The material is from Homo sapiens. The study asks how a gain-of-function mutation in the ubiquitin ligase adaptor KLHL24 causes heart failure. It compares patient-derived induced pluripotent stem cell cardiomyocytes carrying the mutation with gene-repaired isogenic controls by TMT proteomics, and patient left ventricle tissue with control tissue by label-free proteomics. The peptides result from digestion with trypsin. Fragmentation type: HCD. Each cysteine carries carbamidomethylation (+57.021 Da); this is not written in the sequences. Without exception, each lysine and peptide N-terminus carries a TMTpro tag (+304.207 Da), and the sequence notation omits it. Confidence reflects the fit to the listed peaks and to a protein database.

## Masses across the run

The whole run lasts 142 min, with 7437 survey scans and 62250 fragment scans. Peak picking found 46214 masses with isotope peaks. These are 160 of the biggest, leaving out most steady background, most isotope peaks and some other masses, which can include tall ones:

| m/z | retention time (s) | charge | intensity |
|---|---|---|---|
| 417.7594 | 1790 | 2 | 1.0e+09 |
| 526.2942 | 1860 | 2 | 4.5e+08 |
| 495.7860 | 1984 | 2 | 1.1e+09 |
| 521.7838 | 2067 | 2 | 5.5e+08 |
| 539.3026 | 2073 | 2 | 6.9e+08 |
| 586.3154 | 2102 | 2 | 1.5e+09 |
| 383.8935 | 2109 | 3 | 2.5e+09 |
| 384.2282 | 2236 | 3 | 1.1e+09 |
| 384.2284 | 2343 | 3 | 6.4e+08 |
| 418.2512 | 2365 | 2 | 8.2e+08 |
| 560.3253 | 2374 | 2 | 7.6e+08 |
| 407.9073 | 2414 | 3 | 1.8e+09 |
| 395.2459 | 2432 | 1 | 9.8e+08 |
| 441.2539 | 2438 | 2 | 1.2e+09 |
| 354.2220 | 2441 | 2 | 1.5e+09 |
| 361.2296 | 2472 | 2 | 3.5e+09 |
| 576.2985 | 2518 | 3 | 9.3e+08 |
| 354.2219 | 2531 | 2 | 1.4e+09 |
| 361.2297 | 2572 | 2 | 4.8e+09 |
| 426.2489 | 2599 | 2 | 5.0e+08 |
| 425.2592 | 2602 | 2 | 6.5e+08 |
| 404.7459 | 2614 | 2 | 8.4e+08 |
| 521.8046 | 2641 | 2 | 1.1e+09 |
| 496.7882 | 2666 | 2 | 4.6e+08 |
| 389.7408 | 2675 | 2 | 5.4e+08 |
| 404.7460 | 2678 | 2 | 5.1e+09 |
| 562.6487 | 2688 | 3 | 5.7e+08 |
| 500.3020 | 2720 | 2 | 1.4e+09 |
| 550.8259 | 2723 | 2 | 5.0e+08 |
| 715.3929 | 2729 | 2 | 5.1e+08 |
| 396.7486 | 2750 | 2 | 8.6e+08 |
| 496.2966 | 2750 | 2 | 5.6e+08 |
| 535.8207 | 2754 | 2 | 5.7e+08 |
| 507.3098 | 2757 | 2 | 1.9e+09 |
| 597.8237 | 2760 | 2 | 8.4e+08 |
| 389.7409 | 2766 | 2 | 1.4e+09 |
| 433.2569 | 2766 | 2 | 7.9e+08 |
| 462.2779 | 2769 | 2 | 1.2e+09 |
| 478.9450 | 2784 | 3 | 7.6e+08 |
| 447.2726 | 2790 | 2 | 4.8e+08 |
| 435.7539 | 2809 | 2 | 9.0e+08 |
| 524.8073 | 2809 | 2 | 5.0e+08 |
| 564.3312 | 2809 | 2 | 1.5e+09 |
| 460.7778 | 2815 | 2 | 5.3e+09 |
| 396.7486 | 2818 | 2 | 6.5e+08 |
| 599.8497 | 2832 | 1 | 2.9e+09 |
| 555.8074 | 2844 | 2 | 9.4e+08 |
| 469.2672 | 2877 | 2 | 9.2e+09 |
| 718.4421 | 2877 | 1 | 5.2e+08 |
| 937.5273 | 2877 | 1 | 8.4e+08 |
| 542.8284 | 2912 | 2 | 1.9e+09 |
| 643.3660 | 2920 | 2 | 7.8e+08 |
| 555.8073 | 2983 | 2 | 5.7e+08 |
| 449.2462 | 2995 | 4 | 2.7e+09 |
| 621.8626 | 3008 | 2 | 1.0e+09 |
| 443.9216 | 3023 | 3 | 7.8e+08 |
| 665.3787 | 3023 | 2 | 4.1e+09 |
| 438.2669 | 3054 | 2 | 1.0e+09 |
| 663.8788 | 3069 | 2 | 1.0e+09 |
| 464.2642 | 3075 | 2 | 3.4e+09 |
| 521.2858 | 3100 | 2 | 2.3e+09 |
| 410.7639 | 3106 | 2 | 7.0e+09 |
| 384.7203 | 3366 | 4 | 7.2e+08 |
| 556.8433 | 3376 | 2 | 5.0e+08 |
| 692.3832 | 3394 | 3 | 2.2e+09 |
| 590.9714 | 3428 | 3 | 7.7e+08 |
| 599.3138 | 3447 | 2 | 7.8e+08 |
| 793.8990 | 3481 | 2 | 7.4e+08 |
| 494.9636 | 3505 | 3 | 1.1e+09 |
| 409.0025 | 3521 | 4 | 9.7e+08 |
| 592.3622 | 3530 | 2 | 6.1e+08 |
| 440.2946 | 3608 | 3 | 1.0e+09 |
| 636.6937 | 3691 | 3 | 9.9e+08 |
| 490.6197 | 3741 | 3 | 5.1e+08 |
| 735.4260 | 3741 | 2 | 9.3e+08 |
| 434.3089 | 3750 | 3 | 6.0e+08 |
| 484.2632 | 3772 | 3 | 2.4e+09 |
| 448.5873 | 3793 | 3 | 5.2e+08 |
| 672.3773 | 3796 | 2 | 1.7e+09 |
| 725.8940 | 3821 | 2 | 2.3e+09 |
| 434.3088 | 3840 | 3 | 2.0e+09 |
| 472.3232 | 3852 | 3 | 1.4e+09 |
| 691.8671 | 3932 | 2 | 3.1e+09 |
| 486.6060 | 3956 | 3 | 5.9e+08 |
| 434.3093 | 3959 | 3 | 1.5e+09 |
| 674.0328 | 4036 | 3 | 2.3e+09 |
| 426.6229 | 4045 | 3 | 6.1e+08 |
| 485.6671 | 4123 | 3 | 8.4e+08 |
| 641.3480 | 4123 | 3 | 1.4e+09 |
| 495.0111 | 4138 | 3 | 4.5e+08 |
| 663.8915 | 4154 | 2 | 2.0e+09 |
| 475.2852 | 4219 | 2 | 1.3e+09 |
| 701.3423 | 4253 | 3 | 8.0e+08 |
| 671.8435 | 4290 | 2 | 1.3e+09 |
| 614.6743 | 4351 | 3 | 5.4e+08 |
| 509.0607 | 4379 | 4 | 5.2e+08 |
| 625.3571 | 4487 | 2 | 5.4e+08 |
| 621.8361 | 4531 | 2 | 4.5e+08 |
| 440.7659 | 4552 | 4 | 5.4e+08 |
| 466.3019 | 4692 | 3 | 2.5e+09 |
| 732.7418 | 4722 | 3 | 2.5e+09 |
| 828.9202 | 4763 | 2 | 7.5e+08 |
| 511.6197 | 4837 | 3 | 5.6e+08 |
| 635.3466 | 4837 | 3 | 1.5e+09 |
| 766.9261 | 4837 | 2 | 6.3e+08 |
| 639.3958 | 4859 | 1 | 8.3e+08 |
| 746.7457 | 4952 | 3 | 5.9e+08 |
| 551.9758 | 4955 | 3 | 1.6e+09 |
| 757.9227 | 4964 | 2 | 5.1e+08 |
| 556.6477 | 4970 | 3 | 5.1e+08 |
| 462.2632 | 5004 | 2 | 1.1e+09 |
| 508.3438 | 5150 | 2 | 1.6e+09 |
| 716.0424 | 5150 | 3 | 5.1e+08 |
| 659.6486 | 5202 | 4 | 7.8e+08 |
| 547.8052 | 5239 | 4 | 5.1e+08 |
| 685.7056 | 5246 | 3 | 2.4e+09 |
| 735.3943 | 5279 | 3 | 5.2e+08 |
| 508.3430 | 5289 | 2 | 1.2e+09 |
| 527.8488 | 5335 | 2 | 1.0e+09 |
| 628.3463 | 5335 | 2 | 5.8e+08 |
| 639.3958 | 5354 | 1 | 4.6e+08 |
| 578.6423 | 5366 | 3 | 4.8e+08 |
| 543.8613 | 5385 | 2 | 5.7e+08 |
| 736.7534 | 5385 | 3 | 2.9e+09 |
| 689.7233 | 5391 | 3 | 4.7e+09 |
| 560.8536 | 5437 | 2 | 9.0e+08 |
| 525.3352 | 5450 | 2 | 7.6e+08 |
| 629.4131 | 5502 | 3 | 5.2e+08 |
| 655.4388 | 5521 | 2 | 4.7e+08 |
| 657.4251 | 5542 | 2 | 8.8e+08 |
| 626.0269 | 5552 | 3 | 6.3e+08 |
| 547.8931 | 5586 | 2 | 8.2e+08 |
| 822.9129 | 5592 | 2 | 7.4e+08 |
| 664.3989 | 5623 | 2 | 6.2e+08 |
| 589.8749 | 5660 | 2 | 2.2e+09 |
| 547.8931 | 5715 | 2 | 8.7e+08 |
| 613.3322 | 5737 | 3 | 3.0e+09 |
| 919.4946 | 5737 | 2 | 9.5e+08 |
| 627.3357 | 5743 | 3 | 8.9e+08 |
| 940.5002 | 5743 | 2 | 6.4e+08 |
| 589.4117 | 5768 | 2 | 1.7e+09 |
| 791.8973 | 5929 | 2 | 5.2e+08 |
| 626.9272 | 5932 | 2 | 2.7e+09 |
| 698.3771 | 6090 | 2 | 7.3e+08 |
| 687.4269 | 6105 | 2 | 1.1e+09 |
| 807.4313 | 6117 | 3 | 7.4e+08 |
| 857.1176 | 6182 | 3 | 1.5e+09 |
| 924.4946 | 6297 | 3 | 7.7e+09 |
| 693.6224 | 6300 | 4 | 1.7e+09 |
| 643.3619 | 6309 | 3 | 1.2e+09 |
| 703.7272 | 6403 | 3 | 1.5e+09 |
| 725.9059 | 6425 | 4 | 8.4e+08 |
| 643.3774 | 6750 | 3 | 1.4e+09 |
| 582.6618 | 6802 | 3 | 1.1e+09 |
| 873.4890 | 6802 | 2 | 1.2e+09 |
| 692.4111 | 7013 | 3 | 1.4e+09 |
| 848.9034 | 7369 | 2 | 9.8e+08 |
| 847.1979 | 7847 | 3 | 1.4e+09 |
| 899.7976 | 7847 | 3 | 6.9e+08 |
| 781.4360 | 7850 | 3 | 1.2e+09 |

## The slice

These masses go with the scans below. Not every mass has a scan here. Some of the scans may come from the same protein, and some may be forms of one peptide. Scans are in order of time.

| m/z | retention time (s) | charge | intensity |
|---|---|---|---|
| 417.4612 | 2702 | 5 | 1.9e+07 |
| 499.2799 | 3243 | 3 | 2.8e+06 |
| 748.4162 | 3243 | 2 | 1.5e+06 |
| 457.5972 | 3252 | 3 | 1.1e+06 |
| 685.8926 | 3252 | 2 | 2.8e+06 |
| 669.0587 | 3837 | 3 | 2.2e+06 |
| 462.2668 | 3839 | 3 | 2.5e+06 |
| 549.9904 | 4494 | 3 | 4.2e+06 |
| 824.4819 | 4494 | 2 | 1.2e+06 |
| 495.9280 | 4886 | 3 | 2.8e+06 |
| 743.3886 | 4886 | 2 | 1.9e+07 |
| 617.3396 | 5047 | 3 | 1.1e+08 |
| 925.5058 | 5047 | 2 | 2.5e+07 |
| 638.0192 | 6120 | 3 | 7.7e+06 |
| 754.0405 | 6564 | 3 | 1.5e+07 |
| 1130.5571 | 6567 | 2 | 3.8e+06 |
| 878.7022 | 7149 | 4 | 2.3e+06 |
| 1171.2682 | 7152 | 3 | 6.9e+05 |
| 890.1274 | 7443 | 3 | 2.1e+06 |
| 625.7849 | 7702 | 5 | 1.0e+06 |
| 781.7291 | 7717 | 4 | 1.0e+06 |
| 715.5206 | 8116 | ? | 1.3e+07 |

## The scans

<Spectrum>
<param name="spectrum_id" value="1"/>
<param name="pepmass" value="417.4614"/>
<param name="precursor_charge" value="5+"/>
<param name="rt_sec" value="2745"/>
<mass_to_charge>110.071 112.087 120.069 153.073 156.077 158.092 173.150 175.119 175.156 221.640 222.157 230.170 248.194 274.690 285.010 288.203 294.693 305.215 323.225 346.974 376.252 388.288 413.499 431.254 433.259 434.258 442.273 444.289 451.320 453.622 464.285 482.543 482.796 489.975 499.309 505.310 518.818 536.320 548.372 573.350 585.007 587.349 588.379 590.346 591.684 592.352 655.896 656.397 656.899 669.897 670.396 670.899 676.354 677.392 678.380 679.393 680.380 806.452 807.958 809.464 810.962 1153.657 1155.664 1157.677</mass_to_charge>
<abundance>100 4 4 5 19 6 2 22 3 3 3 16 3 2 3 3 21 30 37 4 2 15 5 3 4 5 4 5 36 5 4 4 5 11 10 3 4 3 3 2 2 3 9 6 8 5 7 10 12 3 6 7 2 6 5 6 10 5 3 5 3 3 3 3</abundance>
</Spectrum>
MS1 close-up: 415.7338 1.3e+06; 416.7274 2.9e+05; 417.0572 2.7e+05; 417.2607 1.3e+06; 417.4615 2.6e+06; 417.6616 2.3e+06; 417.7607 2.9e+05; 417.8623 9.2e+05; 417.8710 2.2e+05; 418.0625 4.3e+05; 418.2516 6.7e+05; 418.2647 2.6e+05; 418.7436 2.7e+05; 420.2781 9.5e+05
Fragment assignments: no assignments
Peptide: no reliable match

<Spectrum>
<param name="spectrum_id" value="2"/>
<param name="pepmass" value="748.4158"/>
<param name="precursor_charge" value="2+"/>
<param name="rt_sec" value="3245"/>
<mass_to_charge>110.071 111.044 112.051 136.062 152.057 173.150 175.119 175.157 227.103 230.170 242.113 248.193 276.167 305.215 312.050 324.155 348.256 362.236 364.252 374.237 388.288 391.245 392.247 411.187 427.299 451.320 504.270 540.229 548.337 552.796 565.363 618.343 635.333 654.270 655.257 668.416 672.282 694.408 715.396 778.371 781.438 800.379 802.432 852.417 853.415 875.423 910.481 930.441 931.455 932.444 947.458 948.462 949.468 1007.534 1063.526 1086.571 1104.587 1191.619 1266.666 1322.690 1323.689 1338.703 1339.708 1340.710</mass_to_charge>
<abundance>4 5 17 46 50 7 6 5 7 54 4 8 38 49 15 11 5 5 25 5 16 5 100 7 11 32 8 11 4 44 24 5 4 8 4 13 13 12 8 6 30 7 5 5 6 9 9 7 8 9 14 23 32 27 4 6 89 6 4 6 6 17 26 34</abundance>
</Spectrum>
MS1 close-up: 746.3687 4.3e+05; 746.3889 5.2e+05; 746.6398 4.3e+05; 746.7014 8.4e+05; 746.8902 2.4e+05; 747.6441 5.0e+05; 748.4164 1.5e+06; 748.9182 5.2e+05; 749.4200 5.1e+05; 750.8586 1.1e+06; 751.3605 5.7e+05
Fragment assignments:
| m/z | ion |
|---|---|
| 305.215 | intact tag |
| 324.155 | int(PPE) |
| 364.252 | a1 |
| 392.247 | b1 |
| 411.187 | int(PPES) |
| 451.320 | y1 |
| 504.270 | y6++ |
| 540.229 | int(PPESE) |
| 548.337 | y2-NH3 |
| 552.796 | y7++ |
| 565.363 | y2 |
| 654.270 | int(PPESEN) |
| 694.408 | y3 |
| 715.396 | b4 |
| 781.438 | y4 |
| 802.432 | b5 |
| 910.481 | y5 |
| 1007.534 | y6 |
| 1086.571 | y7-H2O |
| 1104.587 | y7 |
Peptide: SPPESENK - confident, 99%

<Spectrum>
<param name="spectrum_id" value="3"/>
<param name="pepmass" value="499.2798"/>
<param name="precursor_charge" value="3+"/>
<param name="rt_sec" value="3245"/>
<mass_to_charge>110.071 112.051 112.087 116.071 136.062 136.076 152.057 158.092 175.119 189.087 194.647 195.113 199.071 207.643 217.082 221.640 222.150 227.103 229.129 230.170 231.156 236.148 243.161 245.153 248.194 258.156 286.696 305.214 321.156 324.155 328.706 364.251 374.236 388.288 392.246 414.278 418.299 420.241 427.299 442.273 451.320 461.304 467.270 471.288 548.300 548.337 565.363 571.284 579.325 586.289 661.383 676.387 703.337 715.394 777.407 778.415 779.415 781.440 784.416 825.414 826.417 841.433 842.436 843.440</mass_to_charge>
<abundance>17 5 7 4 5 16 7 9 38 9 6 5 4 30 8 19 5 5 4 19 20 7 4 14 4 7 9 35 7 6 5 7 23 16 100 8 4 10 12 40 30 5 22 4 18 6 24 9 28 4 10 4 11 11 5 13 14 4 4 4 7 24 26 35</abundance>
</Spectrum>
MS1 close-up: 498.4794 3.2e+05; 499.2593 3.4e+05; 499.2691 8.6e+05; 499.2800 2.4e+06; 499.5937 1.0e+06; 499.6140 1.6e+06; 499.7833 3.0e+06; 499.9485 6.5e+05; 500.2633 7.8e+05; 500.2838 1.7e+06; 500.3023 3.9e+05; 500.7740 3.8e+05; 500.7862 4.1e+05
The same neutral mass as scan 2, at another charge and at about the same time. The peaks in common include that scan's b1, b4, y1, y2 and y4.
Fragment assignments:
| m/z | ion |
|---|---|
| 305.214 | intact tag |
| 324.155 | int(PPE) |
| 364.251 | a1 |
| 392.246 | b1 |
| 451.320 | y1 |
| 461.304 | a2 |
| 471.288 | b2-H2O |
| 548.337 | y2-NH3 |
| 565.363 | y2 |
| 715.394 | b4 |
| 781.440 | y4 |
| 784.416 | b5-H2O |
Peptide: SPPESENK - confident, 98%

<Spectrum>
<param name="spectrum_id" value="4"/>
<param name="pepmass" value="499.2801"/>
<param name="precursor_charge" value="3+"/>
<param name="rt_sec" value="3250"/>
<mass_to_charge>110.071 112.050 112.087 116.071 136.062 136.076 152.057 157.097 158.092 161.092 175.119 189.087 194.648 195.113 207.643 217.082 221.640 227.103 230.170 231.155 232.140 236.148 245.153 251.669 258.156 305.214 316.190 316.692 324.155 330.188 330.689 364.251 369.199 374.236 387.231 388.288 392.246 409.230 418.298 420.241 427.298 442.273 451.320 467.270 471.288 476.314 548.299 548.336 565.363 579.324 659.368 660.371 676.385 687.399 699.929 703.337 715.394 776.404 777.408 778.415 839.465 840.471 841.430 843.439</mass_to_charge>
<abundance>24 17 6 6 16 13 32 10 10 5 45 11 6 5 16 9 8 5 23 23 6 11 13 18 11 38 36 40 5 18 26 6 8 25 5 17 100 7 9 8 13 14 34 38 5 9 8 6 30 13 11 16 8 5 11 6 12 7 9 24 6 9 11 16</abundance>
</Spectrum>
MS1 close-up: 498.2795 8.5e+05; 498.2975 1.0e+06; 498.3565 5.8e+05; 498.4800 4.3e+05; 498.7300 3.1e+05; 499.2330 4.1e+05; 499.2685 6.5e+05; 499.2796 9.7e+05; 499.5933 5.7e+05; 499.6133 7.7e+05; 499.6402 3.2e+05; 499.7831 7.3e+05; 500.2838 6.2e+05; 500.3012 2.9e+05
Same precursor as scan 3 and at about the same time. Recurring here: scan 3's b1, b4, y1 and y2.
Fragment assignments:
| m/z | ion |
|---|---|
| 305.214 | intact tag |
| 364.251 | a1 |
| 392.246 | b1 |
| 451.320 | y1 |
| 471.288 | b2-H2O |
| 548.336 | y2-NH3 |
| 565.363 | y2 |
| 676.385 | y3-H2O |
| 687.399 | a4 |
| 715.394 | b4 |
Peptide: SPPESENK - confident, 99%

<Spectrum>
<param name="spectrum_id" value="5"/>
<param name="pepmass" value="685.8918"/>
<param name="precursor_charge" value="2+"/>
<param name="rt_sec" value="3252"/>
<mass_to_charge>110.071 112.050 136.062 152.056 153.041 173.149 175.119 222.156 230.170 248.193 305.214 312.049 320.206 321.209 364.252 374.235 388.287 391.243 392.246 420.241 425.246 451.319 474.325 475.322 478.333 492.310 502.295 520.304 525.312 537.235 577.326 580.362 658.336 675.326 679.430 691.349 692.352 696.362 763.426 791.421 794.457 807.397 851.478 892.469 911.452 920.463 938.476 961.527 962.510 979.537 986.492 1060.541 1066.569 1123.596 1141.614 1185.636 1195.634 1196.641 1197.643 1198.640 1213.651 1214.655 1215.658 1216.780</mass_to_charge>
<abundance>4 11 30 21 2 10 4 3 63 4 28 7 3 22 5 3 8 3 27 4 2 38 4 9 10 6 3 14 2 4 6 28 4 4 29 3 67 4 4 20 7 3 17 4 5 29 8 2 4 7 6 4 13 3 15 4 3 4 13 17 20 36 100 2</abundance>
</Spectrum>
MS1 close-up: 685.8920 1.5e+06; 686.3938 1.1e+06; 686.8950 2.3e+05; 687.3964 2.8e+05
Fragment assignments:
| m/z | ion |
|---|---|
| 305.214 | intact tag |
| 364.252 | a1 |
| 392.246 | b1 |
| 451.319 | y1 |
| 492.310 | a2 |
| 502.295 | b2-H2O |
| 520.304 | b2 |
| 577.326 | b3 |
| 580.362 | y2 |
| 675.326 | b4-NH3 |
| 679.430 | y3 |
| 692.352 | b4 |
| 763.426 | a5 |
| 791.421 | b5 |
| 794.457 | y4 |
| 851.478 | y5 |
| 892.469 | a6 |
| 920.463 | b6 |
| 961.527 | y6-H2O |
| 962.510 | y6-NH3 |
| 979.537 | y6 |
Peptide: SQGDVEK - confident, 99%

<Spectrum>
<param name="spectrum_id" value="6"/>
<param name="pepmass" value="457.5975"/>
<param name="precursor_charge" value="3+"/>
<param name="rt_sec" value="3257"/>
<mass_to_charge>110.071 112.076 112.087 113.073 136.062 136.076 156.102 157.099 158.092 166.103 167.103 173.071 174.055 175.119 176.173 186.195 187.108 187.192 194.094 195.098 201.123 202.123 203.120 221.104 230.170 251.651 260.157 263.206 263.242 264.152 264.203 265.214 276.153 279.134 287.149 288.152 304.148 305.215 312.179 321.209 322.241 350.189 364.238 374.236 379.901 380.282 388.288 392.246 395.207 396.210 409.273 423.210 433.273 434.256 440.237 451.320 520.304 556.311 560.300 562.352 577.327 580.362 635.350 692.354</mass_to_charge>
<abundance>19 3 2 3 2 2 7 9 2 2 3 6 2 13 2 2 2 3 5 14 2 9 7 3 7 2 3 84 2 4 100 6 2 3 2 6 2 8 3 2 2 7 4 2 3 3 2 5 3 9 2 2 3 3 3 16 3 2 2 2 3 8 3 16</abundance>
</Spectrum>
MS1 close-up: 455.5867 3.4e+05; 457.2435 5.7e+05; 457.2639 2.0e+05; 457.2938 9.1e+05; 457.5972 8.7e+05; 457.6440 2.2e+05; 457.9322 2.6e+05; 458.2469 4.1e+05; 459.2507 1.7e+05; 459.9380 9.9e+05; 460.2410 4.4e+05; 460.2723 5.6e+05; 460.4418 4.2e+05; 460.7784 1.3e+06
Same neutral mass as scan 5, at another charge and at about the same time. Recurring here: scan 5's b1, b2, b3, b4, y1 and y2.
Fragment assignments:
| m/z | ion |
|---|---|
| 305.215 | intact tag |
| 392.246 | b1 |
| 451.320 | y1 |
| 520.304 | b2 |
| 560.300 | b3-NH3 |
| 562.352 | y2-H2O |
| 577.327 | b3 |
| 580.362 | y2 |
| 692.354 | b4 |
Peptide: SQGDVEK - fairly confident, 90%

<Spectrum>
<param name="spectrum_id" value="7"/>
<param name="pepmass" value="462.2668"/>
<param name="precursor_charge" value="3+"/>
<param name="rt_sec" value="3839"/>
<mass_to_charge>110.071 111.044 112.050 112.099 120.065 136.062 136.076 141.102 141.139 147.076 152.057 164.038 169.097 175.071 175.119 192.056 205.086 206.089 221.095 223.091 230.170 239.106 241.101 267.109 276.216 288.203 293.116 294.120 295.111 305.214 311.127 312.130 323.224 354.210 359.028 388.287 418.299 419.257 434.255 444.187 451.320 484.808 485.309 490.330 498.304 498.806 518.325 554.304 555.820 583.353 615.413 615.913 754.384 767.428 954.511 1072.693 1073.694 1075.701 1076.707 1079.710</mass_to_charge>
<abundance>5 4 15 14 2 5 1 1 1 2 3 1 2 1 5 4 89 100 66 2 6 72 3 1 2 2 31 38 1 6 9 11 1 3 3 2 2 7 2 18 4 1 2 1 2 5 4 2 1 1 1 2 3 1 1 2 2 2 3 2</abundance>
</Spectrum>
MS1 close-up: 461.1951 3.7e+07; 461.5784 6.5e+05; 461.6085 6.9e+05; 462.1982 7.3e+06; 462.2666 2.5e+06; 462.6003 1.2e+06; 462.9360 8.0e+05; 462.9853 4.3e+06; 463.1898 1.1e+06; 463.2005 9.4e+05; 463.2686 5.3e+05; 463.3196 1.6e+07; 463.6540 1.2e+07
Fragment assignments:
| m/z | ion |
|---|---|
| 110.071 | immonium H |
| 175.119 | y1 |
| 288.203 | y2 |
| 305.214 | intact tag |
| 419.257 | b1 |
| 490.330 | a2 |
| 518.325 | b2 |
| 554.304 | y4 |
| 754.384 | y6 |
Peptide: NVIAEHEIR - fairly confident, 90%

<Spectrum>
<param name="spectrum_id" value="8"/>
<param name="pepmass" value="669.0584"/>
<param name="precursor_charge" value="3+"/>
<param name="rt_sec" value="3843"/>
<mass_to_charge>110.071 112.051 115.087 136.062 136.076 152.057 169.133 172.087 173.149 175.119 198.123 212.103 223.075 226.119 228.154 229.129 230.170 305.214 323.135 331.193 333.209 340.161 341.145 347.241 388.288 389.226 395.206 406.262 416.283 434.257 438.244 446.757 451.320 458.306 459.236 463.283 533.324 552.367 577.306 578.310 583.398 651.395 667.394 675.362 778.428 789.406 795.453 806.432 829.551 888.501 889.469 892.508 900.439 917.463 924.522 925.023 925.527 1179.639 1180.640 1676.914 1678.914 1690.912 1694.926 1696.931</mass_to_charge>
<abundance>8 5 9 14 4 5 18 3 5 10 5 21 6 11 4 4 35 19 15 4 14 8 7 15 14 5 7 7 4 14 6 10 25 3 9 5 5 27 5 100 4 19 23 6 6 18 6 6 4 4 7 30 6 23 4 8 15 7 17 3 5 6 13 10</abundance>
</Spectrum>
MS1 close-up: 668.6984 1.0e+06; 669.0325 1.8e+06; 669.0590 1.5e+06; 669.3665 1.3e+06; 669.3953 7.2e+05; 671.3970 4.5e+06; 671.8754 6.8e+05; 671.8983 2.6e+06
Fragment assignments:
| m/z | ion |
|---|---|
| 305.214 | intact tag |
| 406.262 | a1 |
| 434.257 | b1 |
| 451.320 | y1 |
| 533.324 | b2 |
| 552.367 | y2 |
Peptide: EVTEEEKTK - fairly confident, 90%
Probable co-eluting peptide: TGDPNQPVPQDTK [z=3] - b2 463.283, b3 578.310, y3 667.394, b4 675.362, b5 789.406, y4 795.453, y5 892.508, b6 917.463

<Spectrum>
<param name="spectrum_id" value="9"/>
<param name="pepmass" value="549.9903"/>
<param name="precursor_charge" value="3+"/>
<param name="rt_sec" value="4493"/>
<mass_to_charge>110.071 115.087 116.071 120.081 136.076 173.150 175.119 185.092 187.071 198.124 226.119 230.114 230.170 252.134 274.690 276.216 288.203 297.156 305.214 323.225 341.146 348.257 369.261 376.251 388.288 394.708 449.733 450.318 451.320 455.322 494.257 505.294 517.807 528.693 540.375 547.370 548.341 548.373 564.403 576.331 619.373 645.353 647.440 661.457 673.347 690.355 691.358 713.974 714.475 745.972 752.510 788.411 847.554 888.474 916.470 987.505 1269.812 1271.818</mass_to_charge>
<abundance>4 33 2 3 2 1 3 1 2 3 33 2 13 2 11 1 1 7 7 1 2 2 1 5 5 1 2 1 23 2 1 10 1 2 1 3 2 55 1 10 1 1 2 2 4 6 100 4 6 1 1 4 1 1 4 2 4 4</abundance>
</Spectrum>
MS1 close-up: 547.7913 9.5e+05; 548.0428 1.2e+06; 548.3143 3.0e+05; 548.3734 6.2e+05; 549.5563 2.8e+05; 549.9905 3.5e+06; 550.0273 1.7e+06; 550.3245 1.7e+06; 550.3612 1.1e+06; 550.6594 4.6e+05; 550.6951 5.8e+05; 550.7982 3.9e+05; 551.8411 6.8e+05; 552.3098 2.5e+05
Fragment assignments:
| m/z | ion |
|---|---|
| 187.071 | int(AD) |
| 198.124 | int(PQ-CO) |
| 226.119 | int(PQ) |
| 274.690 | y2++ |
| 297.156 | int(PQA) |
| 305.214 | intact tag |
| 341.146 | int(DPQ) |
| 348.257 | a1 |
| 376.251 | b1 |
| 451.320 | y1 |
| 505.294 | b2 |
| 548.341 | a3 |
| 548.373 | y2 |
| 576.331 | b3 |
| 661.457 | y3 |
| 673.347 | b4-H2O |
| 691.358 | b4 |
| 788.411 | b5 |
| 888.474 | a6 |
| 916.470 | b6 |
| 987.505 | b7 |
Peptide: AEADPQAIPK - confident, 99%

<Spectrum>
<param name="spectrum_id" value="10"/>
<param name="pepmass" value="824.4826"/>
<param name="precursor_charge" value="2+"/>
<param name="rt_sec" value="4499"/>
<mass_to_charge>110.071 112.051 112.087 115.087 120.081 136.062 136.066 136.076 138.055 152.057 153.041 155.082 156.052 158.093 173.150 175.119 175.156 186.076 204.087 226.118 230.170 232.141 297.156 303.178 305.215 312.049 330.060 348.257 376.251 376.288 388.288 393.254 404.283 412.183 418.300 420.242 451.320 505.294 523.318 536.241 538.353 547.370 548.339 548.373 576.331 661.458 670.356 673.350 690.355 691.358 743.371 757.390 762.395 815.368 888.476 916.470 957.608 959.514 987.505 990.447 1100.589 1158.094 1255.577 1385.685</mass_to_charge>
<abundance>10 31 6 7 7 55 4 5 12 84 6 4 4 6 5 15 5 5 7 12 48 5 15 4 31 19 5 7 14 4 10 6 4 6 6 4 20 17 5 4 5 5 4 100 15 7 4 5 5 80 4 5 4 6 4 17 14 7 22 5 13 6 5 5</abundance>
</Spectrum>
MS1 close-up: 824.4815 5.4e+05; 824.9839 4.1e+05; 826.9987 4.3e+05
Same neutral mass as scan 9, at another charge and at about the same time. The peaks in common include scan 9's b2, b3, b4, b6, b7, y1, y2 and y3.
Fragment assignments:
| m/z | ion |
|---|---|
| 297.156 | int(PQA) |
| 305.215 | intact tag |
| 348.257 | a1 |
| 376.251 | b1 |
| 412.183 | int(ADPQ) |
| 451.320 | y1 |
| 505.294 | b2 |
| 548.339 | a3 |
| 548.373 | y2 |
| 576.331 | b3 |
| 661.458 | y3 |
| 673.350 | b4-H2O |
| 691.358 | b4 |
| 888.476 | a6 |
| 916.470 | b6 |
| 957.608 | y6 |
| 959.514 | a7 |
| 987.505 | b7 |
| 1100.589 | b8 |
Peptide: AEADPQAIPK - confident, 99%

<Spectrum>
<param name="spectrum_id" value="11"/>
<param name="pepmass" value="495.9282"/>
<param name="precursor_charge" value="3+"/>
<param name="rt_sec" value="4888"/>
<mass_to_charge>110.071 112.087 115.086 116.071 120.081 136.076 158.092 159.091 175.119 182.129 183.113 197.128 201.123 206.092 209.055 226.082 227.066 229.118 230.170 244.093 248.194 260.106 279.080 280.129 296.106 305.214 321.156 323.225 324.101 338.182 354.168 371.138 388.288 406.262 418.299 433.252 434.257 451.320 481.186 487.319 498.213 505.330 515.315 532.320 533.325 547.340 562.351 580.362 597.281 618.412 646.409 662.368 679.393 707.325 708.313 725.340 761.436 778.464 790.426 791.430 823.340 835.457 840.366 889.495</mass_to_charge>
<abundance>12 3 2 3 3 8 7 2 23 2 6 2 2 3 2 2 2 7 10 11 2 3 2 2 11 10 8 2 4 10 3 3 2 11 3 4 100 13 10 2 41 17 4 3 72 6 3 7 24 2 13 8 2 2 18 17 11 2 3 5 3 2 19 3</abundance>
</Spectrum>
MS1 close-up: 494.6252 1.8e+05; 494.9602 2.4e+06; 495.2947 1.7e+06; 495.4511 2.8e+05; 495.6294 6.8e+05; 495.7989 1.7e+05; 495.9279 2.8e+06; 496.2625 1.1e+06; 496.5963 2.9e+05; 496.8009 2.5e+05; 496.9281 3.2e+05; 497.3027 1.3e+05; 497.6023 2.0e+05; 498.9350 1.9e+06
Fragment assignments:
| m/z | ion |
|---|---|
| 112.087 | immonium R-NH3 |
| 136.076 | immonium Y |
| 158.092 | y1-NH3 |
| 175.119 | y1 |
| 201.123 | int(LD-CO) |
| 229.118 | int(LD) |
| 244.093 | int(DQ) |
| 260.106 | int(VC) |
| 296.106 | int(CY-CO) |
| 305.214 | intact tag |
| 321.156 | y2-NH3 |
| 324.101 | int(CY) |
| 338.182 | y2 |
| 406.262 | a1 |
| 434.257 | b1 |
| 481.186 | y3-NH3 |
| 498.213 | y3 |
| 505.330 | a2 |
| 515.315 | b2-H2O |
| 533.325 | b2 |
| 597.281 | y4 |
| 618.412 | a3 |
| 646.409 | b3 |
| 708.313 | y5-NH3 |
| 725.340 | y5 |
| 761.436 | b4 |
| 823.340 | y6-NH3 |
| 840.366 | y6 |
| 889.495 | b5 |
Peptide: EVLDQVCYR - confident, 99%

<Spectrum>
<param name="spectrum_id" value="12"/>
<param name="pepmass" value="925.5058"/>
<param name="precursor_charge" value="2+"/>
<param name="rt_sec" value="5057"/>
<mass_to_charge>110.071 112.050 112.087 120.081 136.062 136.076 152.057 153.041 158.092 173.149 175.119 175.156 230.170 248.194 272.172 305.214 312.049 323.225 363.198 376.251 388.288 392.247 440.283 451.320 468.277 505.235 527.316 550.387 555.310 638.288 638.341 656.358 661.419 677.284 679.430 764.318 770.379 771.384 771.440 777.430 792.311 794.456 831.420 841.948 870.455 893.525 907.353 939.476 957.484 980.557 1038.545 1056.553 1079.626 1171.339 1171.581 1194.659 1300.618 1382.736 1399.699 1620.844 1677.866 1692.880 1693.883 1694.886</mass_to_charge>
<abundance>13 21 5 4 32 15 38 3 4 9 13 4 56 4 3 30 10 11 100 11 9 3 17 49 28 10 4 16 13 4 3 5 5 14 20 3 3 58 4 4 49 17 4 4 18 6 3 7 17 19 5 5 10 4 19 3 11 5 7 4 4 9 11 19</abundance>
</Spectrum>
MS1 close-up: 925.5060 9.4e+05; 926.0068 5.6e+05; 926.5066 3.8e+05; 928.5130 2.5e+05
Fragment assignments:
| m/z | ion |
|---|---|
| 136.076 | immonium Y |
| 305.214 | intact tag |
| 440.283 | a1 |
| 451.320 | y1 |
| 468.277 | b1 |
| 527.316 | a2 |
| 550.387 | y2 |
| 555.310 | b2 |
| 638.341 | b3-H2O |
| 656.358 | b3 |
| 661.419 | y3-H2O |
| 679.430 | y3 |
| 771.384 | b4 |
| 777.430 | y4-NH3 |
| 794.456 | y4 |
| 870.455 | b5 |
| 893.525 | y5 |
| 939.476 | b6-H2O |
| 957.484 | b6 |
| 980.557 | y6 |
| 1038.545 | b7-H2O |
| 1056.553 | b7 |
| 1079.626 | y7 |
| 1171.581 | b8 |
| 1194.659 | y8 |
| 1300.618 | b9 |
| 1382.736 | y10 |
| 1399.699 | b10 |
Peptide: YSTDVSVDEVK - confident, 99%

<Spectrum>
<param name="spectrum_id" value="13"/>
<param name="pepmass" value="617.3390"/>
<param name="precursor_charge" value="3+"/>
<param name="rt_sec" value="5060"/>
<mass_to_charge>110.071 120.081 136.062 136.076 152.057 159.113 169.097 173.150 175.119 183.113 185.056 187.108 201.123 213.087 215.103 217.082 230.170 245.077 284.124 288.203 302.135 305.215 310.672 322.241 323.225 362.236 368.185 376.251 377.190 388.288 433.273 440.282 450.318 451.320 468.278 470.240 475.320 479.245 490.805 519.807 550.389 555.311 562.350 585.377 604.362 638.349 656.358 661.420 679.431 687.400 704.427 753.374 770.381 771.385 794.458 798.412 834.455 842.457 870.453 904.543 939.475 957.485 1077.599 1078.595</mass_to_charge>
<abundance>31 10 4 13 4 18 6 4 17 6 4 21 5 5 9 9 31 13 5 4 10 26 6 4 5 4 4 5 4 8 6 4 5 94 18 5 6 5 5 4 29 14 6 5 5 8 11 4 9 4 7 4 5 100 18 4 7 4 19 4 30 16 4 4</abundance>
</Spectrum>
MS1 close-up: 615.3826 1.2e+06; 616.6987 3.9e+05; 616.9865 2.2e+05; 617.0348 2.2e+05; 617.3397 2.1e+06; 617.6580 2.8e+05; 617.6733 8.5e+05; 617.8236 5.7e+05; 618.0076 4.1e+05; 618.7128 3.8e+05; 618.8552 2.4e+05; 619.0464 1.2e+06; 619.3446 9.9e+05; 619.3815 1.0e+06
The same neutral mass as scan 12, in a different charge state and at about the same time. Shared peaks include scan 12's b3, b4, b5, b6, y1, y2, y3 and y4.
Fragment assignments:
| m/z | ion |
|---|---|
| 136.076 | immonium Y |
| 159.113 | int(VS-CO) |
| 169.097 | int(VS-H2O) |
| 187.108 | int(VS) |
| 215.103 | int(DV) |
| 217.082 | int(TD) |
| 245.077 | int(DE) |
| 284.124 | int(DVS-H2O) |
| 302.135 | int(DVS) |
| 305.215 | intact tag |
| 440.282 | a1 |
| 451.320 | y1 |
| 468.278 | b1 |
| 550.389 | y2 |
| 555.311 | b2 |
| 638.349 | b3-H2O |
| 656.358 | b3 |
| 661.420 | y3-H2O |
| 679.431 | y3 |
| 753.374 | b4-H2O |
| 771.385 | b4 |
| 794.458 | y4 |
| 842.457 | a5 |
| 870.453 | b5 |
| 939.475 | b6-H2O |
| 957.485 | b6 |
Peptide: YSTDVSVDEVK - confident, 99%

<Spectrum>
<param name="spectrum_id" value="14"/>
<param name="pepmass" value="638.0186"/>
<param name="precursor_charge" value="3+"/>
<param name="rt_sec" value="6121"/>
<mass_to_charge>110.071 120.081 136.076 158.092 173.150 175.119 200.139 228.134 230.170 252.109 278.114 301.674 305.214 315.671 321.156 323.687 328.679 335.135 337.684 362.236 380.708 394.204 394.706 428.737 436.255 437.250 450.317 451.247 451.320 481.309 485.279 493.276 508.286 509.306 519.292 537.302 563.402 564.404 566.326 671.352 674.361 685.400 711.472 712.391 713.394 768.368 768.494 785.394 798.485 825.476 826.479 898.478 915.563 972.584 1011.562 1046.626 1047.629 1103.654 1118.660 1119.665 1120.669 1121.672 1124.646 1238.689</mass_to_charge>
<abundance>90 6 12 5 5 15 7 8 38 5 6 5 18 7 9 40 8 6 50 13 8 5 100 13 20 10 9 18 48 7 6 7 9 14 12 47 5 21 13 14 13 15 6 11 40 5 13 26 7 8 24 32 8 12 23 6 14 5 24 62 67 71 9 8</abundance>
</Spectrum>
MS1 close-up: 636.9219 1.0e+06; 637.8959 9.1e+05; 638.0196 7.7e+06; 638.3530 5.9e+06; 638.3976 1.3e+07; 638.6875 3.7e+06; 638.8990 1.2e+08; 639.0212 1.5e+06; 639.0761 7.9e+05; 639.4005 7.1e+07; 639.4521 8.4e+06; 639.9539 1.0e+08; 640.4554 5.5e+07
Fragment assignments:
| m/z | ion |
|---|---|
| 110.071 | immonium H |
| 136.076 | immonium Y |
| 158.092 | y1-NH3 |
| 175.119 | y1 |
| 200.139 | int(NL-CO) |
| 228.134 | int(NL) |
| 252.109 | int(HN) |
| 278.114 | int(NY) |
| 305.214 | intact tag |
| 321.156 | y2-NH3 |
| 328.679 | b3-H2O++ |
| 335.135 | int(NYG) |
| 337.684 | b3++ |
| 394.706 | b4++ |
| 436.255 | b1 |
| 451.247 | b5++ |
| 508.286 | y4 |
| 509.306 | a2 |
| 519.292 | b2-H2O |
| 537.302 | b2 |
| 671.352 | y5 |
| 674.361 | b3 |
| 768.368 | y6-NH3 |
| 785.394 | y6 |
| 898.478 | y7 |
| 1011.562 | y8 |
| 1124.646 | y9 |
| 1238.689 | y10 |
Peptide: MTHNLLLNYGLYR - confident, 99%

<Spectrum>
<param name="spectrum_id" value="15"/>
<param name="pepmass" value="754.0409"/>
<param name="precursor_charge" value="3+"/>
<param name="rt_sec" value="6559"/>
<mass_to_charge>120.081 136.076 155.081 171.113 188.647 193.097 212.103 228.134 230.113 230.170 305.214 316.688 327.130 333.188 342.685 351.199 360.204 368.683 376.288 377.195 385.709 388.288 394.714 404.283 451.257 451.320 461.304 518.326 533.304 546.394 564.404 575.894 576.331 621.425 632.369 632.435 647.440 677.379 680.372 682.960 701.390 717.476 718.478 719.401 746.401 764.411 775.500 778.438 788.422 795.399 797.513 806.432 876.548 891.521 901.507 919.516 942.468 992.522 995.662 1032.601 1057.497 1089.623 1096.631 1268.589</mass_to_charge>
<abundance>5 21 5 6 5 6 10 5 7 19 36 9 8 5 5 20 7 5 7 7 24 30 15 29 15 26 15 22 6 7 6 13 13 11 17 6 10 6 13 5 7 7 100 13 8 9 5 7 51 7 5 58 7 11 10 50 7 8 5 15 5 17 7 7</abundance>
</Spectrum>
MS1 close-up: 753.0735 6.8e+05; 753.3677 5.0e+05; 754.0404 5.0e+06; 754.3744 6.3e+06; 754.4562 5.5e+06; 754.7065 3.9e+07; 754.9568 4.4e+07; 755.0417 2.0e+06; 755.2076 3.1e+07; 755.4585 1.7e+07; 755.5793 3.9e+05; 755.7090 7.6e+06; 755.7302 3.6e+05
Fragment assignments:
| m/z | ion |
|---|---|
| 120.081 | immonium F |
| 305.214 | intact tag |
| 333.188 | y3 |
| 376.288 | a1 |
| 404.283 | b1 |
| 461.304 | b2 |
| 533.304 | y5 |
| 576.331 | b3 |
| 677.379 | b4 |
| 680.372 | y6 |
| 746.401 | b5-H2O |
| 764.411 | b5 |
| 795.399 | y7 |
| 942.468 | y8 |
| 992.522 | b7 |
| 1057.497 | y9 |
| 1268.589 | y11 |
Peptide: VGDTSLDPNDFDFTVTGR - confident, 99%

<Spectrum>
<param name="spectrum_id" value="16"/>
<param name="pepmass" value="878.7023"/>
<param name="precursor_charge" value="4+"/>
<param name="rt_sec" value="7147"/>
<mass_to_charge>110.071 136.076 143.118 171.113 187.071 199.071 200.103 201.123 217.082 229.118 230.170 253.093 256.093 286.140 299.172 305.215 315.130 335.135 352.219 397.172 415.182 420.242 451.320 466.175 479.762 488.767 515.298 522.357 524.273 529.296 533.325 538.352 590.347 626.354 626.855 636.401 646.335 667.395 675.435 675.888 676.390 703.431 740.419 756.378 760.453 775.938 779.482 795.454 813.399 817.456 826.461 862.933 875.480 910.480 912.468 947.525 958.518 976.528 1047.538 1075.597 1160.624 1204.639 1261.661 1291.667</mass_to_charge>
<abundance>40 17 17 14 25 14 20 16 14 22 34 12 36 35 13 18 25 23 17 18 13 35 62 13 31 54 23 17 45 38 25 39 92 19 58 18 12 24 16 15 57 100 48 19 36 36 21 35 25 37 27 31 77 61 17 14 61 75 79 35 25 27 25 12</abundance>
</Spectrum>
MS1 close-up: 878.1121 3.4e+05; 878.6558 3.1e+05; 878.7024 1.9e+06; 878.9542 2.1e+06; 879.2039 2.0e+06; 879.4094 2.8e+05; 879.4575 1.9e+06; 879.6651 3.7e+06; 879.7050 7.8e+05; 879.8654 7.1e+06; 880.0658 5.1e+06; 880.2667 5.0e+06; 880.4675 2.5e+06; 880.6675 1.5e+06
Fragment assignments:
| m/z | ion |
|---|---|
| 110.071 | immonium H |
| 136.076 | immonium Y |
| 143.118 | int(LG-CO) |
| 171.113 | int(LG) |
| 187.071 | int(EG) |
| 199.071 | int(DT-H2O) |
| 200.103 | int(AQ) |
| 201.123 | int(TV) |
| 217.082 | int(DT) |
| 229.118 | int(VE) |
| 253.093 | int(HD) |
| 286.140 | int(LGD) |
| 299.172 | int(AQV) |
| 305.215 | intact tag |
| 315.130 | int(DAQ) |
| 335.135 | int(NGY) |
| 415.182 | int(EGLD) |
| 420.242 | b1 |
| 451.320 | y1 |
| 466.175 | int(NGYM) |
| 524.273 | y6++ |
| 533.325 | b2 |
| 538.352 | y2 |
| 590.347 | b3 |
| 646.335 | y8++ |
| 667.395 | y3 |
| 675.435 | a4 |
| 703.431 | b4 |
| 756.378 | y10++ |
| 760.453 | b5 |
| 795.454 | y4 |
| 813.399 | y11++ |
| 862.933 | y12++ |
| 875.480 | b6 |
| 910.480 | y5 |
| 912.468 | y13++ |
| 958.518 | b7-H2O |
| 976.528 | b7 |
| 1047.538 | y6 |
| 1075.597 | b8 |
| 1160.624 | y7 |
| 1204.639 | b9 |
| 1261.661 | b10 |
| 1291.667 | y8 |
Peptide: DLGLGDTVEGLDAQVVNGYMIHDQESK - confident, 99%

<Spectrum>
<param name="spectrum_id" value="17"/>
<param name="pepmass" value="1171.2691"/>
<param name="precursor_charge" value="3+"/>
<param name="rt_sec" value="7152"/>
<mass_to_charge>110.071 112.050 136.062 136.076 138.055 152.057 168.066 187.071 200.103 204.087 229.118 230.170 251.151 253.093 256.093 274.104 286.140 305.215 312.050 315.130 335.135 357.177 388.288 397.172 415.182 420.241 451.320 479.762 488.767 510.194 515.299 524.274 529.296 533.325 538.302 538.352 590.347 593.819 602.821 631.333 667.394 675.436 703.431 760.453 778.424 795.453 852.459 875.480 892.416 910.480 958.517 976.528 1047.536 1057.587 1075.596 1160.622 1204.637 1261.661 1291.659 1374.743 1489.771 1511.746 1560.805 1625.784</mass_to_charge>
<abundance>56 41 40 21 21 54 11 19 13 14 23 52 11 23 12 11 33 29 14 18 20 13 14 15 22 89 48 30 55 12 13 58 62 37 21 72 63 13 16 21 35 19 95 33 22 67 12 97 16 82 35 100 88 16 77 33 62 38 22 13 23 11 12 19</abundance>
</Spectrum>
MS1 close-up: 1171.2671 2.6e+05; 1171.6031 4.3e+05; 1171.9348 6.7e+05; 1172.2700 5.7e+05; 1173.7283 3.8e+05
The same neutral mass as scan 16, at another charge and at about the same time. Recurring here: scan 16's y2, y3, y4, y5, y6, y6++, y7 and y8.
Fragment assignments:
| m/z | ion |
|---|---|
| 110.071 | immonium H |
| 136.076 | immonium Y |
| 187.071 | int(EG) |
| 200.103 | int(AQ) |
| 229.118 | int(VE) |
| 251.151 | int(IH) |
| 253.093 | int(HD) |
| 256.093 | int(GDT-H2O) |
| 274.104 | int(GDT) |
| 286.140 | int(LGD) |
| 305.215 | intact tag |
| 315.130 | int(DAQ) |
| 335.135 | int(NGY) |
| 357.177 | int(GLDA) |
| 415.182 | int(EGLD) |
| 420.241 | b1 |
| 451.320 | y1 |
| 510.194 | int(HDQE) |
| 524.274 | y6++ |
| 533.325 | b2 |
| 538.352 | y2 |
| 590.347 | b3 |
| 667.394 | y3 |
| 675.436 | a4 |
| 703.431 | b4 |
| 760.453 | b5 |
| 778.424 | y4-NH3 |
| 795.453 | y4 |
| 875.480 | b6 |
| 910.480 | y5 |
| 958.517 | b7-H2O |
| 976.528 | b7 |
| 1047.536 | y6 |
| 1057.587 | b8-H2O |
| 1075.596 | b8 |
| 1160.622 | y7 |
| 1204.637 | b9 |
| 1261.661 | b10 |
| 1291.659 | y8 |
| 1374.743 | b11 |
| 1489.771 | b12 |
| 1511.746 | y10 |
| 1560.805 | b13 |
| 1625.784 | y11 |
Peptide: DLGLGDTVEGLDAQVVNGYMIHDQESK - confident, 99%

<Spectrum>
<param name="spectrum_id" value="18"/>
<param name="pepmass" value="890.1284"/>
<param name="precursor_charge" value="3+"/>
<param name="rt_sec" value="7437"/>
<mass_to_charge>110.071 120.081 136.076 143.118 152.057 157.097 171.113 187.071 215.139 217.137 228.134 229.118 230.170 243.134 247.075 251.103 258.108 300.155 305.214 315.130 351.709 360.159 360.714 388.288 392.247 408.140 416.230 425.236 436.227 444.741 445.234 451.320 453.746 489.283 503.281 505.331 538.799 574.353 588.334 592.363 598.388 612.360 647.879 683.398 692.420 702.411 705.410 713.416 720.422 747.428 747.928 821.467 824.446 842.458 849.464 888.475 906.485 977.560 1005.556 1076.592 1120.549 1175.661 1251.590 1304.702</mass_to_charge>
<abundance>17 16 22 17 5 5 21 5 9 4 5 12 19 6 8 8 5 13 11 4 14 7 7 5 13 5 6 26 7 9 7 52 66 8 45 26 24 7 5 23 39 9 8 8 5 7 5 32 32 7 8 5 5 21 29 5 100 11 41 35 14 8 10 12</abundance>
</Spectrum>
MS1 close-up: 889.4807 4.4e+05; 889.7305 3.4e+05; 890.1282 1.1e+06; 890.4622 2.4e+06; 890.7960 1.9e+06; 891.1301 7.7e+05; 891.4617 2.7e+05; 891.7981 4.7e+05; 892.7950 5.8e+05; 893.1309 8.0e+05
Fragment assignments:
| m/z | ion |
|---|---|
| 120.081 | immonium F |
| 136.076 | immonium Y |
| 143.118 | int(VA-CO) |
| 157.097 | int(GV) |
| 171.113 | int(VA) |
| 187.071 | int(EG) |
| 215.139 | int(EI-CO) |
| 228.134 | int(GVA) |
| 229.118 | int(VE) |
| 243.134 | int(EI) |
| 247.075 | int(MD) |
| 258.108 | int(QE) |
| 300.155 | int(AVE) |
| 305.214 | intact tag |
| 315.130 | int(QEG) |
| 360.159 | int(IMD) |
| 392.247 | b1 |
| 408.140 | int(DYE) |
| 451.320 | y1 |
| 505.331 | b2 |
| 574.353 | b3-H2O |
| 592.363 | b3 |
| 598.388 | y2 |
| 702.411 | b4-H2O |
| 713.416 | y3 |
| 720.422 | b4 |
| 821.467 | a5 |
| 824.446 | y4-H2O |
| 842.458 | y4 |
| 849.464 | b5 |
| 888.475 | b6-H2O |
| 906.485 | b6 |
| 977.560 | a7 |
| 1005.556 | b7 |
| 1076.592 | b8 |
| 1120.549 | y6 |
| 1175.661 | b9 |
| 1251.590 | y7 |
| 1304.702 | b10 |
Peptide: SLSQEGVAVEIMDYEDFK - confident, 99%

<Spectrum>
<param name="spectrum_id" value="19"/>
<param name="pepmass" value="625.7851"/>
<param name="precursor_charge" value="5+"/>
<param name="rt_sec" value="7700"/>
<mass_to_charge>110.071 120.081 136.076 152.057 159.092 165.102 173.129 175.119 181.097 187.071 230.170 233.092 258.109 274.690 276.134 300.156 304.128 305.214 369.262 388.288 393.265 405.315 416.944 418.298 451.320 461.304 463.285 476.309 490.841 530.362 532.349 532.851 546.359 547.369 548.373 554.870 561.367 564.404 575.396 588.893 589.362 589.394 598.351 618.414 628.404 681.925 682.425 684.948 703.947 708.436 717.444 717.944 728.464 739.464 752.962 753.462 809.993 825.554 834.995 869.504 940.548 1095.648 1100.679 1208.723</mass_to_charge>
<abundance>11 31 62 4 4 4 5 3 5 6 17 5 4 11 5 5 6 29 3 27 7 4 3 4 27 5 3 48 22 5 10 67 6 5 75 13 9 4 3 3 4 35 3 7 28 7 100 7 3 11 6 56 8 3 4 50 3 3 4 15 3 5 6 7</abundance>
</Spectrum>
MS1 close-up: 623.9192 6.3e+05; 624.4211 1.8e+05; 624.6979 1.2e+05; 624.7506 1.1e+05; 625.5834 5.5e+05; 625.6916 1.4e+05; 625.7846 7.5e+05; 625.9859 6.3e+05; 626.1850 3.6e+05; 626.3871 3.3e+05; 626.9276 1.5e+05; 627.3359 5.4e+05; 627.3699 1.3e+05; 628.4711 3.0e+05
Fragment assignments:
| m/z | ion |
|---|---|
| 120.081 | immonium F |
| 136.076 | immonium Y |
| 187.071 | int(AD) |
| 258.109 | int(ADA) |
| 274.690 | y2++ |
| 276.134 | int(FQ) |
| 300.156 | int(IAD) |
| 305.214 | intact tag |
| 369.262 | b1++ |
| 451.320 | y1 |
| 476.309 | b3++ |
| 490.841 | y3++ |
| 530.362 | y2-H2O |
| 532.851 | b4++ |
| 546.359 | y4-NH3++ |
| 548.373 | y2 |
| 554.870 | y4++ |
| 561.367 | int(QK) |
| 589.394 | b5++ |
| 628.404 | y5++ |
| 682.425 | b7++ |
| 684.948 | y6++ |
| 708.436 | int(FQK) |
| 717.944 | b8++ |
| 728.464 | y7++ |
| 753.462 | b9++ |
| 809.993 | y8++ |
| 834.995 | b10++ |
| 869.504 | b11-H2O++ |
Peptide: KVDIIADAAYSIFQKPK isolated at M+1 - confident, 99%

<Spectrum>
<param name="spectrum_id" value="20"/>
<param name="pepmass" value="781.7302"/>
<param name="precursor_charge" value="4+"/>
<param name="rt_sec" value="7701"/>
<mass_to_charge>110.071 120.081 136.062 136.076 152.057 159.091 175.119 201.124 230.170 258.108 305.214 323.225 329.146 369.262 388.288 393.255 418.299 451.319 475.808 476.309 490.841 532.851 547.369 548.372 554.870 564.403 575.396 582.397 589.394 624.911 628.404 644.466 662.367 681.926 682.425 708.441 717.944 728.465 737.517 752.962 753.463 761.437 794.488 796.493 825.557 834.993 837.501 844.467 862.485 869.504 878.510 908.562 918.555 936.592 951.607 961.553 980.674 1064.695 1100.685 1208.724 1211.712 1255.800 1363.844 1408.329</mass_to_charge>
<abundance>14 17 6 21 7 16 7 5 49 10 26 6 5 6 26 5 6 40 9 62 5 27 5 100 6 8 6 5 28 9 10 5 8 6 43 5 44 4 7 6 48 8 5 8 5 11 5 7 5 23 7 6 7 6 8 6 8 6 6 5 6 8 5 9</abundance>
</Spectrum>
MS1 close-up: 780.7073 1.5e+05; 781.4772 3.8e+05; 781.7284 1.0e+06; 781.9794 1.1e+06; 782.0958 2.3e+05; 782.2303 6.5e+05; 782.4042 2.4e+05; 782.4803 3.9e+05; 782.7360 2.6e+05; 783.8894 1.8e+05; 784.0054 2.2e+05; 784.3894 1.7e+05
Fragment assignments:
| m/z | ion |
|---|---|
| 120.081 | immonium F |
| 136.076 | immonium Y |
| 201.124 | int(SI) |
| 258.108 | int(ADA) |
| 305.214 | intact tag |
| 329.146 | int(ADAA) |
| 369.262 | b1++ |
| 451.319 | y1 |
| 476.309 | b3++ |
| 490.841 | y3++ |
| 532.851 | b4++ |
| 548.372 | y2 |
| 554.870 | y4++ |
| 589.394 | b5++ |
| 624.911 | b6++ |
| 628.404 | y5++ |
| 682.425 | b7++ |
| 717.944 | b8++ |
| 728.465 | y7++ |
| 737.517 | b1 |
| 753.463 | b9++ |
| 834.993 | b10++ |
| 869.504 | b11-H2O++ |
| 878.510 | b11++ |
| 951.607 | b3 |
| 980.674 | y3 |
| 1064.695 | b4 |
| 1255.800 | y5 |
| 1363.844 | b7 |
Peptide: KVDIIADAAYSIFQKPK - confident, 99%

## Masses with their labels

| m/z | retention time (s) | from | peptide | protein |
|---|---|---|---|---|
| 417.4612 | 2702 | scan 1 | unknown | - |
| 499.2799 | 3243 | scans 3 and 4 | SPPESENK | SQLE |
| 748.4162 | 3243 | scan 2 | SPPESENK | SQLE |
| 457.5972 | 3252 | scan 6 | SQGDVEK | ANKS1A |
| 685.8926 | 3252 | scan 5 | SQGDVEK | ANKS1A |
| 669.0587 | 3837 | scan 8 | EVTEEEKTK | HDAC1 |
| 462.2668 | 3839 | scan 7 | NVIAEHEIR | ANKS1A |
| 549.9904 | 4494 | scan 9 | AEADPQAIPK | MECP2 |
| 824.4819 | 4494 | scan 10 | AEADPQAIPK | MECP2 |
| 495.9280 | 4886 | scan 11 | EVLDQVCYR | SF3A1 |
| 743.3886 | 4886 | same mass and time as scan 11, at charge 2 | EVLDQVCYR | SF3A1 |
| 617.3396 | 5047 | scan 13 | YSTDVSVDEVK | GLUD1 (or a close relative) |
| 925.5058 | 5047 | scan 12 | YSTDVSVDEVK | GLUD1 (or a close relative) |
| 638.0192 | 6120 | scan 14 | MTHNLLLNYGLYR | HDAC1 (or a close relative) |
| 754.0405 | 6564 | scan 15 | VGDTSLDPNDFDFTVTGR | MECP2 |
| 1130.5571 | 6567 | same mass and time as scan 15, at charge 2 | VGDTSLDPNDFDFTVTGR | MECP2 |
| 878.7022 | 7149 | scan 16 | DLGLGDTVEGLDAQVVNGYMIHDQESK | SQLE |
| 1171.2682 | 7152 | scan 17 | DLGLGDTVEGLDAQVVNGYMIHDQESK | SQLE |
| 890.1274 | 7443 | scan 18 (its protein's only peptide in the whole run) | SLSQEGVAVEIMDYEDFK | APOBEC3C (rests on one peptide) |
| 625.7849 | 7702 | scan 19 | KVDIIADAAYSIFQKPK isolated at M+1 | HSDL2 |
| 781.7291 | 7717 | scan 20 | KVDIIADAAYSIFQKPK | HSDL2 |
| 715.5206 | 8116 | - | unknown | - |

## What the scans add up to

- Scans 2, 3, 4, 16 and 17: 2 peptides of Squalene monooxygenase (SQLE, Q14534). These scans cover residues 83-90 and 177-203 of its 574 residues.
- Scans 5, 6 and 7: 2 peptides of Ankyrin repeat and SAM domain-containing protein 1A (ANKS1A, Q92625). These scans cover residues 336-342 and 999-1007 of its 1134 residues.
- Scans 8 and 14: 2 peptides of Histone deacetylase 1 (HDAC1, Q13547). These scans cover residues 37-49 and 458-466 of its 482 residues. 1 of the peptides could also come from a close relative.
- Scans 9, 10 and 15: 2 peptides of Methyl-CpG-binding protein 2 (MECP2, P51608). These scans cover residues 145-162 and 257-266 of its 486 residues.